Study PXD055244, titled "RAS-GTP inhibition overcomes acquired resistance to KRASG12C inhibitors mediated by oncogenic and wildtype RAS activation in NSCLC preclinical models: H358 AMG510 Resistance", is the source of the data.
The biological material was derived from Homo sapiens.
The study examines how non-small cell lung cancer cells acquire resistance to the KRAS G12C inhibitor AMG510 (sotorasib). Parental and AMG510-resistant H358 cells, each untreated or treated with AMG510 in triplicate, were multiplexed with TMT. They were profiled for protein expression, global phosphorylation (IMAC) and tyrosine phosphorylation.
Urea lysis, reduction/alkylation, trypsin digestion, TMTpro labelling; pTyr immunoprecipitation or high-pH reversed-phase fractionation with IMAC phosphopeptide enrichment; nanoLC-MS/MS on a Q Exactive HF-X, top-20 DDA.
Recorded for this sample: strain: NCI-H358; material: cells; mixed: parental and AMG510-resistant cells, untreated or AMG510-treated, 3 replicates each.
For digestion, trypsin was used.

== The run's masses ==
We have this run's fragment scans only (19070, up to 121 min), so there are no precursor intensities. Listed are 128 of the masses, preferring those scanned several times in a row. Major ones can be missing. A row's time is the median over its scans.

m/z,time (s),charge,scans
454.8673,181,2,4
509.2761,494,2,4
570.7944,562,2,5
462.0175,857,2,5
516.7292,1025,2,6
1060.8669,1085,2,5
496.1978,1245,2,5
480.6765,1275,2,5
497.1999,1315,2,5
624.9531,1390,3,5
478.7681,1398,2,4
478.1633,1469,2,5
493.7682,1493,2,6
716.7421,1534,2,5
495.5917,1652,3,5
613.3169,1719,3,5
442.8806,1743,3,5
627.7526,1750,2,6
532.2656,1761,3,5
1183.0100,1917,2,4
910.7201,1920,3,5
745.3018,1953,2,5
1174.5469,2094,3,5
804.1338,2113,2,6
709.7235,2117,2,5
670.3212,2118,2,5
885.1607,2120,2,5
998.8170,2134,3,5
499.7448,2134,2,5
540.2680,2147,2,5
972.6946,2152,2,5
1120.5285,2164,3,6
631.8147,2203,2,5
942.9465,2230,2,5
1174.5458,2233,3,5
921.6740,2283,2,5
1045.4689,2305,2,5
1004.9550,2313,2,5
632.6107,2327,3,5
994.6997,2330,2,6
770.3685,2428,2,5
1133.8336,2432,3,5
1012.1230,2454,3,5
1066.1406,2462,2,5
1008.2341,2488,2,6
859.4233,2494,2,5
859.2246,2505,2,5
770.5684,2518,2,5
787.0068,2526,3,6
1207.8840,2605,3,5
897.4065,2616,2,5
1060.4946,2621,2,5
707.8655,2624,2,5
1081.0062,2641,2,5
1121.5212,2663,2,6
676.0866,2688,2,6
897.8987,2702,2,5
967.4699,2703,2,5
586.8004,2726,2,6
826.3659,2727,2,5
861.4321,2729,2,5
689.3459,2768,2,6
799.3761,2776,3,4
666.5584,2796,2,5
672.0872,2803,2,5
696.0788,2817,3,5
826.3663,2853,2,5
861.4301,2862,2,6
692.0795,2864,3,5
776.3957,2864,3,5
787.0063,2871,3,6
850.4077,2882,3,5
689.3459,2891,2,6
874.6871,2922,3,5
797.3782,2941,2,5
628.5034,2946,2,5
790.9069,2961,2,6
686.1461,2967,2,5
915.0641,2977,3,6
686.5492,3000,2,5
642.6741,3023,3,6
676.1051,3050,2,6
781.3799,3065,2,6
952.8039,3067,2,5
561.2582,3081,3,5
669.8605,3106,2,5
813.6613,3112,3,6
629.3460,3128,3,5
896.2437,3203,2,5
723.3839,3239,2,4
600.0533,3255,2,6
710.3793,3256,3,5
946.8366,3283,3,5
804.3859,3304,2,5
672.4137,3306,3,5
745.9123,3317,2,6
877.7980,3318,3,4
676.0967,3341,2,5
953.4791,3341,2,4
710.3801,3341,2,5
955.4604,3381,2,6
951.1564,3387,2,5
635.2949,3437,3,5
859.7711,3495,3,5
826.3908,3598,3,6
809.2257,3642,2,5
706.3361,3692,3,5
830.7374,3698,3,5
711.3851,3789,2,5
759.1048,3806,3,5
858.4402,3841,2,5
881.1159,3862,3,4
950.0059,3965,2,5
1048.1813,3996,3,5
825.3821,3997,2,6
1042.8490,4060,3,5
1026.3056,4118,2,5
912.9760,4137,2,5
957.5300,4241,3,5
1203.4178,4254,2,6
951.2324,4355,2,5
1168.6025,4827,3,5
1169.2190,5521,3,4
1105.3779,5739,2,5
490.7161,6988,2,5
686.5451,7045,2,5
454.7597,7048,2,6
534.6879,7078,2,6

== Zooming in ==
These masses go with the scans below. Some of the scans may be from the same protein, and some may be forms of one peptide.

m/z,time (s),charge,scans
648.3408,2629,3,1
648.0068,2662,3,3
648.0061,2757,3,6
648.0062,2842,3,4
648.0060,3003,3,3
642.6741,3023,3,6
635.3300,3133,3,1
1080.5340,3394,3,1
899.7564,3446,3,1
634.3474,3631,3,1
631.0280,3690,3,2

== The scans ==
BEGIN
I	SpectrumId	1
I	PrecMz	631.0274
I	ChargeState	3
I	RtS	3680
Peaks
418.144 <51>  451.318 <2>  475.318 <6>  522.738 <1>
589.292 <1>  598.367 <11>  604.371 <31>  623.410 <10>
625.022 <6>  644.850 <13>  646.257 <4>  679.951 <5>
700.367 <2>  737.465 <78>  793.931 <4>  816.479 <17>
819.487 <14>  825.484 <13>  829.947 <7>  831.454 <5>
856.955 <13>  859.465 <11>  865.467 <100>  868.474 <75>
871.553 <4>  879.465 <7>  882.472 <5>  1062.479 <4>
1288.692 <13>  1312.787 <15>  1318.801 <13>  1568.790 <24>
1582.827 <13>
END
Ranked matches:
  (tmtpro)-GLQPLK(tmtpro)LDY(ph)R - 0.95
From: Protein scribble homolog (SCRIB, Q14160)
Ions assigned: 418.144 -> y2, 475.318 -> b2, 598.367 -> prec-H3PO4³⁺, 623.410 -> b6²⁺, 625.022 -> prec-H2O³⁺, 644.850 -> y7²⁺, 646.257 -> y4, 679.951 -> b7²⁺, 700.367 -> y8-NH3²⁺, 737.465 -> b8²⁺, 871.553 -> internal PLK(tmtpro)LD, 1288.692 -> y7

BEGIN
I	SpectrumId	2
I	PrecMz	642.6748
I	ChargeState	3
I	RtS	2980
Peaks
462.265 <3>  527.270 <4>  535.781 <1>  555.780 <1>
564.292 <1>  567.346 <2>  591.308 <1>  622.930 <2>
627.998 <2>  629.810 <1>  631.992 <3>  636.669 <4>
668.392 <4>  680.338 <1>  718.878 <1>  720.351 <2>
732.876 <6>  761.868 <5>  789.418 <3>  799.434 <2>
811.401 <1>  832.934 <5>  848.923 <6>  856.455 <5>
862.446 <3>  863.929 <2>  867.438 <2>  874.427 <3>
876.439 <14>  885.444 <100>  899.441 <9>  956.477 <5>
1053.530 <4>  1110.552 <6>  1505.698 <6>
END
Ranked matches:
  (tmtpro)-VYTMGPPREELSSR - 0.99
Ions assigned: 462.265 -> y4, 527.270 -> y9-NH3²⁺, 535.781 -> y9²⁺, 555.780 -> y10-NH3²⁺, 564.292 -> y10²⁺, 567.346 -> b2, 591.308 -> y5, 629.810 -> y11²⁺, 636.669 -> prec-H2O³⁺, 668.392 -> b3, 680.338 -> y12²⁺, 720.351 -> y6, 732.876 -> b10²⁺, 761.868 -> y13²⁺, 789.418 -> b11²⁺, 799.434 -> b4, 832.934 -> b12²⁺, 856.455 -> b5, 867.438 -> b13-H2O²⁺, 956.477 -> y8-NH3, 1053.530 -> y9-NH3, 1110.552 -> y10-NH3, 1505.698 -> y13-NH3

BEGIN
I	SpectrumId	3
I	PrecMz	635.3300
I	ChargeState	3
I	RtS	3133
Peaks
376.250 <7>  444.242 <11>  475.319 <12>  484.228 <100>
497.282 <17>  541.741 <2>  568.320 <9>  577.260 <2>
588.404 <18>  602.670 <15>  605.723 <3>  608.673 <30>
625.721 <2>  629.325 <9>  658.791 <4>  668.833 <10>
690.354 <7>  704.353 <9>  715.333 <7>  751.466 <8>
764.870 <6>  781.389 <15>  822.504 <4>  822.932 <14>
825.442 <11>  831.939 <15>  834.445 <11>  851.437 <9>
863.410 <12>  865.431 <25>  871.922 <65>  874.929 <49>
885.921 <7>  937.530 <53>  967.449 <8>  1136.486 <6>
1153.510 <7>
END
Ranked matches:
  (tmtpro)-AVLYADY(ph)RAPGPAR - 0.99
From: Kin of IRRE-like protein 1 (KIRREL1, Q96J84)
Ions assigned: 376.250 -> b1, 475.319 -> b2, 484.228 -> y8²⁺, 497.282 -> y5, 541.741 -> y9²⁺, 568.320 -> y6, 577.260 -> y10²⁺, 588.404 -> b3, 602.670 -> prec-H3PO4³⁺, 629.325 -> prec-H2O³⁺, 658.791 -> y11²⁺, 668.833 -> b8²⁺, 704.353 -> b9²⁺, 715.333 -> y12²⁺, 751.466 -> b4, 764.870 -> y13²⁺, 781.389 -> b11²⁺, 822.504 -> b5, 865.431 -> b13²⁺, 937.530 -> b6, 967.449 -> y8, 1136.486 -> y10-NH3, 1153.510 -> y10

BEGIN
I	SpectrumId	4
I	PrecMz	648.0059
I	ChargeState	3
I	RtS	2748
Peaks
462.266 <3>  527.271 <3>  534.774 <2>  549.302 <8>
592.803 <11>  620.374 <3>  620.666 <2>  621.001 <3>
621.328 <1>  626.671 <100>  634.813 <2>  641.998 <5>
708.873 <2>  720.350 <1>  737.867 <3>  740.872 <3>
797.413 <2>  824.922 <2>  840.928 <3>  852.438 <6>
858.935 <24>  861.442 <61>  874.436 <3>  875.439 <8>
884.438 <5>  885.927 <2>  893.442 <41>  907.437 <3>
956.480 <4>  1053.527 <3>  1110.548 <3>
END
Against scan 2, the neutral mass is about 15.99 Da heavier. The peaks in common include that scan's y4 and y6. Shifted by that mass, divided by the ion's charge: that scan's b10²⁺ to 740.872, b11²⁺ to 797.413, b12²⁺ to 840.928.
Ranked matches:
  (tmtpro)-VYTM(ox)GPPREELSSR - 0.90
Ions assigned: 462.266 -> y4, 527.271 -> y9-NH3²⁺, 626.671 -> prec-CH4SO³⁺, 641.998 -> prec-H2O³⁺, 720.350 -> y6, 740.872 -> b10²⁺, 797.413 -> b11²⁺, 840.928 -> b12²⁺, 875.439 -> b13-H2O²⁺, 884.438 -> b13²⁺, 956.480 -> y8-NH3, 1053.527 -> y9-NH3, 1110.548 -> y10-NH3

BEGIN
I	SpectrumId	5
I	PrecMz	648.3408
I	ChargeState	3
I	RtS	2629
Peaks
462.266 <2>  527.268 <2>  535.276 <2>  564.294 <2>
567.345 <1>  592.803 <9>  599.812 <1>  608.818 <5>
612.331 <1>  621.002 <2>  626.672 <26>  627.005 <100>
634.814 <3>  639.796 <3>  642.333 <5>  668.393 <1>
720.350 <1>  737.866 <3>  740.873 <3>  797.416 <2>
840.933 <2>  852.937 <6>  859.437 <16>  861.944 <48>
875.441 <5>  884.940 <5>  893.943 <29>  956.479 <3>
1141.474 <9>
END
Ranked matches:
  (tmtpro)-VYTM(ox)GPPREELSSR picked at isotope +1 - 0.95
Ions assigned: 462.266 -> y4, 527.268 -> y9-NH3²⁺, 564.294 -> y10²⁺, 567.345 -> b2, 626.672 -> prec-CH4SO³⁺, 627.005 -> prec-CH4SO³⁺ iso1, 642.333 -> prec-NH3³⁺, 668.393 -> b3, 720.350 -> y6, 740.873 -> b10²⁺, 797.416 -> b11²⁺, 840.933 -> b12²⁺, 875.441 -> b13-H2O²⁺, 956.479 -> y8-NH3

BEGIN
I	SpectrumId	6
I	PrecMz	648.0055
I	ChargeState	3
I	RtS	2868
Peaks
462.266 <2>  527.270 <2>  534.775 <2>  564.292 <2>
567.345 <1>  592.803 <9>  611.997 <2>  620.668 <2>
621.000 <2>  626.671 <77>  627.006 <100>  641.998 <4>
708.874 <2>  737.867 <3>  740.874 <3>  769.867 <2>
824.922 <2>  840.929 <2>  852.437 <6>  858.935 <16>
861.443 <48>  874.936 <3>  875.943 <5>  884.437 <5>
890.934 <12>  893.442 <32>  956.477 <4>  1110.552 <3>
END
Same precursor as scan 4, but 2 min later. Recurring here: that scan's b10²⁺, b12²⁺ and y4.
Ranked matches:
  (tmtpro)-VYTM(ox)GPPREELSSR - 0.90
Ions assigned: 462.266 -> y4, 527.270 -> y9-NH3²⁺, 564.292 -> y10²⁺, 567.345 -> b2, 626.671 -> prec-CH4SO³⁺, 627.006 -> prec-CH4SO³⁺ iso1, 641.998 -> prec-H2O³⁺, 737.867 -> y13-CH4SO²⁺, 740.874 -> b10²⁺, 769.867 -> y13²⁺, 840.929 -> b12²⁺, 956.477 -> y8-NH3, 1110.552 -> y10-NH3

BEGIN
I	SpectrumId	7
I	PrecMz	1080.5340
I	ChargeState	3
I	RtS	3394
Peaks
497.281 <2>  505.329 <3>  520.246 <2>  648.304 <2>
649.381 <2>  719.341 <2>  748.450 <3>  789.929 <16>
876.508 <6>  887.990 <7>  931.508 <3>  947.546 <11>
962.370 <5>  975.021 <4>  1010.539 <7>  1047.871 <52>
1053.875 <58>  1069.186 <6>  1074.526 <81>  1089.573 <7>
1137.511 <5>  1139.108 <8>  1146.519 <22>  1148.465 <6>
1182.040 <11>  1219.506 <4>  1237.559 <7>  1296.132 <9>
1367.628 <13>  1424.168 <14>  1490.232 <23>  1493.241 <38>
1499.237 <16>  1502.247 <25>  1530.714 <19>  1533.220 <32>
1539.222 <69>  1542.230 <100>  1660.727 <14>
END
Ranked matches:
  (tmtpro)-SLGSVQAPSYGARPVSSAASVY(ph)AGAGGSGSR picked at isotope +1 - 0.99
From: Keratin, type I cytoskeletal 18 (KRT18, P05783) (or a close relative)
Ions assigned: 505.329 -> b2, 520.246 -> y6, 648.304 -> y8, 649.381 -> b4, 719.341 -> y9, 748.450 -> b5, 789.929 -> b13²⁺, 876.508 -> b6, 887.990 -> b15²⁺, 931.508 -> b16²⁺, 947.546 -> b7, 962.370 -> y10, 975.021 -> b17²⁺, 1010.539 -> b18²⁺, 1074.526 -> prec-NH3³⁺, 1089.573 -> b20²⁺, 1137.511 -> y24-H2O²⁺, 1139.108 -> b21²⁺, 1146.519 -> y24²⁺, 1148.465 -> y12, 1182.040 -> y25²⁺, 1219.506 -> y13, 1237.559 -> y26-NH3²⁺, 1296.132 -> b23²⁺, 1367.628 -> y29²⁺, 1424.168 -> y30²⁺, 1660.727 -> y18

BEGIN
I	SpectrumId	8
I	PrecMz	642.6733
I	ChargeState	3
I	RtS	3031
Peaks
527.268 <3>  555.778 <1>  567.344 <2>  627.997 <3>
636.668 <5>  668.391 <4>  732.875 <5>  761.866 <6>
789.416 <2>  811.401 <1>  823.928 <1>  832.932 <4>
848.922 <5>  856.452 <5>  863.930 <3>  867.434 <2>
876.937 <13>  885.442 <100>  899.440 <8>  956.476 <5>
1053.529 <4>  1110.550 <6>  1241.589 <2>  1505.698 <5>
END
The same precursor as scan 2. Recurring here: that scan's b2, b3, b5, b10²⁺, b11²⁺, b12²⁺ and y13²⁺.
Ranked matches:
  (tmtpro)-VYTMGPPREELSSR - 0.99
Ions assigned: 527.268 -> y9-NH3²⁺, 555.778 -> y10-NH3²⁺, 567.344 -> b2, 636.668 -> prec-H2O³⁺, 668.391 -> b3, 732.875 -> b10²⁺, 761.866 -> y13²⁺, 789.416 -> b11²⁺, 823.928 -> b12-H2O²⁺, 832.932 -> b12²⁺, 856.452 -> b5, 867.434 -> b13-H2O²⁺, 956.476 -> y8-NH3, 1053.529 -> y9-NH3, 1110.550 -> y10-NH3, 1241.589 -> y11-NH3, 1505.698 -> y13-NH3

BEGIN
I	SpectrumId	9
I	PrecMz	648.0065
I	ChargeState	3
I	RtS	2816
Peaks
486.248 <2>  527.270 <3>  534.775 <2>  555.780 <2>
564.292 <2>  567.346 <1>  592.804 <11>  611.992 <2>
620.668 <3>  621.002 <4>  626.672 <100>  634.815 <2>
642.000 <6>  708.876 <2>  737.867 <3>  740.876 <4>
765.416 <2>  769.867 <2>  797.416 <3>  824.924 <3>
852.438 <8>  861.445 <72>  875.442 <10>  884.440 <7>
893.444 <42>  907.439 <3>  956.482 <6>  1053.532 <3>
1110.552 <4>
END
Same precursor as scan 4. Recurring here: scan 4's b10²⁺, b11²⁺ and b13²⁺.
Ranked matches:
  (tmtpro)-VYTM(ox)GPPREELSSR - 0.90
Ions assigned: 527.270 -> y9-NH3²⁺, 555.780 -> y10-NH3²⁺, 564.292 -> y10²⁺, 567.346 -> b2, 626.672 -> prec-CH4SO³⁺, 642.000 -> prec-H2O³⁺, 737.867 -> y13-CH4SO²⁺, 740.876 -> b10²⁺, 769.867 -> y13²⁺, 797.416 -> b11²⁺, 875.442 -> b13-H2O²⁺, 884.440 -> b13²⁺, 956.482 -> y8-NH3, 1053.532 -> y9-NH3, 1110.552 -> y10-NH3

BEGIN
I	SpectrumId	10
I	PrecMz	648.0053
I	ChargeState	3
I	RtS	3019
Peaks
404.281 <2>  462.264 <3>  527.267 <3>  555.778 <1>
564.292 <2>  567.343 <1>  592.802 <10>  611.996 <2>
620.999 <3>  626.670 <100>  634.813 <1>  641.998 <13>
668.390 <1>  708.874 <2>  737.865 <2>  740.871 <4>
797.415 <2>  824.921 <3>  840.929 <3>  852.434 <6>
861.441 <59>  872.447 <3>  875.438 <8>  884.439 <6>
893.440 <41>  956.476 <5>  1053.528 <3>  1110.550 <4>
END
Same precursor as scan 6, but 3 min later. The peaks in common include scan 6's b2, b10²⁺, b12²⁺, y4 and y10²⁺.
Ranked matches:
  (tmtpro)-VYTM(ox)GPPREELSSR - 0.99
Ions assigned: 404.281 -> b1, 462.264 -> y4, 527.267 -> y9-NH3²⁺, 555.778 -> y10-NH3²⁺, 564.292 -> y10²⁺, 567.343 -> b2, 626.670 -> prec-CH4SO³⁺, 641.998 -> prec-H2O³⁺, 668.390 -> b3, 740.871 -> b10²⁺, 797.415 -> b11²⁺, 840.929 -> b12²⁺, 872.447 -> b5, 875.438 -> b13-H2O²⁺, 884.439 -> b13²⁺, 956.476 -> y8-NH3, 1053.528 -> y9-NH3, 1110.550 -> y10-NH3

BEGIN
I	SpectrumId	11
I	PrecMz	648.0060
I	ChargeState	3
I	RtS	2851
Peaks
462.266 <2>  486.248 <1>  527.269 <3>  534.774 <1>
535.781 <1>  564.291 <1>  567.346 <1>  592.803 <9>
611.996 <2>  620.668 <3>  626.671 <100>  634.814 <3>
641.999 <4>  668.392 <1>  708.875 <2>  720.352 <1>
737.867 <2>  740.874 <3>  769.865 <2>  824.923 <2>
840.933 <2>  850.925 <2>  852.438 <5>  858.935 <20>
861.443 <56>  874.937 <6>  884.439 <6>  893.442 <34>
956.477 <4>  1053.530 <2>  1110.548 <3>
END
Same precursor as scan 4, but 2 min later. The peaks in common include scan 4's b10²⁺, b12²⁺, b13²⁺, y4 and y6.
Ranked matches:
  (tmtpro)-VYTM(ox)GPPREELSSR - 0.90
Ions assigned: 462.266 -> y4, 527.269 -> y9-NH3²⁺, 535.781 -> y9²⁺, 564.291 -> y10²⁺, 567.346 -> b2, 626.671 -> prec-CH4SO³⁺, 641.999 -> prec-H2O³⁺, 668.392 -> b3, 720.352 -> y6, 737.867 -> y13-CH4SO²⁺, 740.874 -> b10²⁺, 769.865 -> y13²⁺, 840.933 -> b12²⁺, 884.439 -> b13²⁺, 956.477 -> y8-NH3, 1053.530 -> y9-NH3, 1110.548 -> y10-NH3

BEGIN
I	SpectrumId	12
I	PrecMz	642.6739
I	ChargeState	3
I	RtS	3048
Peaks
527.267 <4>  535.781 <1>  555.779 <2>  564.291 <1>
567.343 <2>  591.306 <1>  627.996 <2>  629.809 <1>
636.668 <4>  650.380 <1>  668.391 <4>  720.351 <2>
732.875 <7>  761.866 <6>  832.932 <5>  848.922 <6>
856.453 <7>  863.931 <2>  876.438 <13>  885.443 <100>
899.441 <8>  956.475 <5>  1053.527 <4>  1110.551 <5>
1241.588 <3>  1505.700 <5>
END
Same precursor as scan 8 and at about the same time. Recurring here: that scan's b2, b3, b5, b10²⁺, b12²⁺ and y13²⁺.
Ranked matches:
  (tmtpro)-VYTMGPPREELSSR - 0.99
Ions assigned: 527.267 -> y9-NH3²⁺, 535.781 -> y9²⁺, 555.779 -> y10-NH3²⁺, 564.291 -> y10²⁺, 567.343 -> b2, 591.306 -> y5, 629.809 -> y11²⁺, 636.668 -> prec-H2O³⁺, 650.380 -> b3-H2O, 668.391 -> b3, 720.351 -> y6, 732.875 -> b10²⁺, 761.866 -> y13²⁺, 832.932 -> b12²⁺, 856.453 -> b5, 956.475 -> y8-NH3, 1053.527 -> y9-NH3, 1110.551 -> y10-NH3, 1241.588 -> y11-NH3, 1505.700 -> y13-NH3

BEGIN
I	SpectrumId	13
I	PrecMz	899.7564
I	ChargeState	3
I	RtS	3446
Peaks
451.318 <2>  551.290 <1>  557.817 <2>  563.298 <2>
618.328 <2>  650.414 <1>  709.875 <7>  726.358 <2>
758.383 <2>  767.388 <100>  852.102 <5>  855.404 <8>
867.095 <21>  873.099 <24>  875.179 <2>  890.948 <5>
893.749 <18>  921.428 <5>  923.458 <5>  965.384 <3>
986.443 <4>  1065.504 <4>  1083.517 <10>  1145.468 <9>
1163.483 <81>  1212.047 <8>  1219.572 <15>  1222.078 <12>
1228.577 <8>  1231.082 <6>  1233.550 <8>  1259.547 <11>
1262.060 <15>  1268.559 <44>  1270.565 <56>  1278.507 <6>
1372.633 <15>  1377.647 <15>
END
Ranked matches:
  (tmtpro)-EEYEMK(tmtpro)DPTNGY(ph)YNVR picked at isotope +1 - 0.90
  (tmtpro)-EEYEMK(tmtpro)DPTNGYY(ph)NVR picked at isotope +1 - 0.05
From: Kin of IRRE-like protein 1 (KIRREL1, Q96J84)
Ions assigned for the leading candidate: 551.290 -> y4, 563.298 -> b2, 709.875 -> b6²⁺, 726.358 -> b3, 758.383 -> b7-H2O²⁺, 767.388 -> b7²⁺, 855.404 -> b4, 893.749 -> prec-NH3³⁺, 921.428 -> y12²⁺, 923.458 -> b10²⁺, 965.384 -> y7, 986.443 -> b5, 1145.468 -> y9-H2O, 1163.483 -> y9, 1212.047 -> b14²⁺, 1278.507 -> y10

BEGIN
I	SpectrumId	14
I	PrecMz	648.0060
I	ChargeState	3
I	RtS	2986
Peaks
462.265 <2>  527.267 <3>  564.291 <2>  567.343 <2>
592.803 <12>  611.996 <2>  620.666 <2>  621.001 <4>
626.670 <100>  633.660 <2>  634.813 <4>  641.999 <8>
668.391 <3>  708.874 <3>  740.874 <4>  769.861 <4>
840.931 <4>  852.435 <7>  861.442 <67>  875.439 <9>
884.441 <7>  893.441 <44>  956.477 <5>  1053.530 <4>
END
Same precursor as scan 11, but 2 min later. The peaks in common include scan 11's b2, b3, b10²⁺, b12²⁺, b13²⁺, y4, y10²⁺ and y13²⁺.
Ranked matches:
  (tmtpro)-VYTM(ox)GPPREELSSR - 0.98
Ions assigned: 462.265 -> y4, 527.267 -> y9-NH3²⁺, 564.291 -> y10²⁺, 567.343 -> b2, 626.670 -> prec-CH4SO³⁺, 641.999 -> prec-H2O³⁺, 668.391 -> b3, 740.874 -> b10²⁺, 769.861 -> y13²⁺, 840.931 -> b12²⁺, 875.439 -> b13-H2O²⁺, 884.441 -> b13²⁺, 956.477 -> y8-NH3, 1053.530 -> y9-NH3

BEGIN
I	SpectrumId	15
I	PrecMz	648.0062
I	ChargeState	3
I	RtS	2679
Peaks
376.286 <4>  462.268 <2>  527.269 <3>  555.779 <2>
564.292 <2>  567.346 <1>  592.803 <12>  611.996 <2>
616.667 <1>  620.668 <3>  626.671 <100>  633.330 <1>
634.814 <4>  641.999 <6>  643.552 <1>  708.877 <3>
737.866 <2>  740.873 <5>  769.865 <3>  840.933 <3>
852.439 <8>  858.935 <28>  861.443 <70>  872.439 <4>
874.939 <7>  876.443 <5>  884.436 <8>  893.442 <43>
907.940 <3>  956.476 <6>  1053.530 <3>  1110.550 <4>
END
Same precursor as scan 11, but 3 min earlier. Recurring here: scan 11's b2, b10²⁺, b12²⁺, b13²⁺, y4, y10²⁺ and y13²⁺.
Ranked matches:
  (tmtpro)-VYTM(ox)GPPREELSSR - 0.98
Ions assigned: 376.286 -> a1, 462.268 -> y4, 527.269 -> y9-NH3²⁺, 555.779 -> y10-NH3²⁺, 564.292 -> y10²⁺, 567.346 -> b2, 626.671 -> prec-CH4SO³⁺, 641.999 -> prec-H2O³⁺, 737.866 -> y13-CH4SO²⁺, 740.873 -> b10²⁺, 769.865 -> y13²⁺, 840.933 -> b12²⁺, 872.439 -> b5, 876.443 -> y7, 884.436 -> b13²⁺, 956.476 -> y8-NH3, 1053.530 -> y9-NH3, 1110.550 -> y10-NH3

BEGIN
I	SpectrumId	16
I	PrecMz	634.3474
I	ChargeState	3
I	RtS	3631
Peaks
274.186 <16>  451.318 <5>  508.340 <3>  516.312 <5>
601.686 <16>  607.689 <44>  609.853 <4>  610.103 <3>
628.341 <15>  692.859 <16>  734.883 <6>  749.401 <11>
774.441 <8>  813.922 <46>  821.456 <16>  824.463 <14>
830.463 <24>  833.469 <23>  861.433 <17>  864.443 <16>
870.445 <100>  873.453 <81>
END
Ranked matches:
  (tmtpro)-QK(tmtpro)Y(ph)FELEVR picked at isotope +1 - 0.99
From: Protein scribble homolog (SCRIB, Q14160)
Ions assigned: 274.186 -> y2, 516.312 -> y4, 628.341 -> b4²⁺, 692.859 -> b5²⁺, 749.401 -> b6²⁺, 813.922 -> b7²⁺

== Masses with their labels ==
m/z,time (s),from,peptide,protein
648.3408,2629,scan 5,(tmtpro)-VYTM(ox)GPPREELSSR picked at isotope +1,-
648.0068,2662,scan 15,(tmtpro)-VYTM(ox)GPPREELSSR,-
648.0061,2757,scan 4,(tmtpro)-VYTM(ox)GPPREELSSR,-
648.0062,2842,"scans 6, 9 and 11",(tmtpro)-VYTM(ox)GPPREELSSR,-
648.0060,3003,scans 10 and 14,(tmtpro)-VYTM(ox)GPPREELSSR,-
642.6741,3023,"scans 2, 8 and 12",(tmtpro)-VYTMGPPREELSSR,-
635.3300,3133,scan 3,(tmtpro)-AVLYADY(ph)RAPGPAR,KIRREL1
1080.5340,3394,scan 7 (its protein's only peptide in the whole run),(tmtpro)-SLGSVQAPSYGARPVSSAASVY(ph)AGAGGSGSR picked at isotope +1,KRT18 (or a close relative) (rests on one peptide)
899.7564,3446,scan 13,(tmtpro)-EEYEMK(tmtpro)DPTNGY(ph)YNVR picked at isotope +1 (site uncertain),KIRREL1
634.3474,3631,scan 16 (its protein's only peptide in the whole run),(tmtpro)-QK(tmtpro)Y(ph)FELEVR picked at isotope +1,SCRIB (rests on one peptide)
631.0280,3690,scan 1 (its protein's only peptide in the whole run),(tmtpro)-GLQPLK(tmtpro)LDY(ph)R,SCRIB (rests on one peptide)

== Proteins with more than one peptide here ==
- Scans 1 and 16: 2 peptides of Protein scribble homolog (SCRIB, Q14160). These scans cover residues 1260-1269 and 1358-1366 of its 1655 residues.
- Scans 3 and 13: 2 peptides of Kin of IRRE-like protein 1 (KIRREL1, Q96J84). These scans cover residues 594-609 and 619-632 of its 757 residues.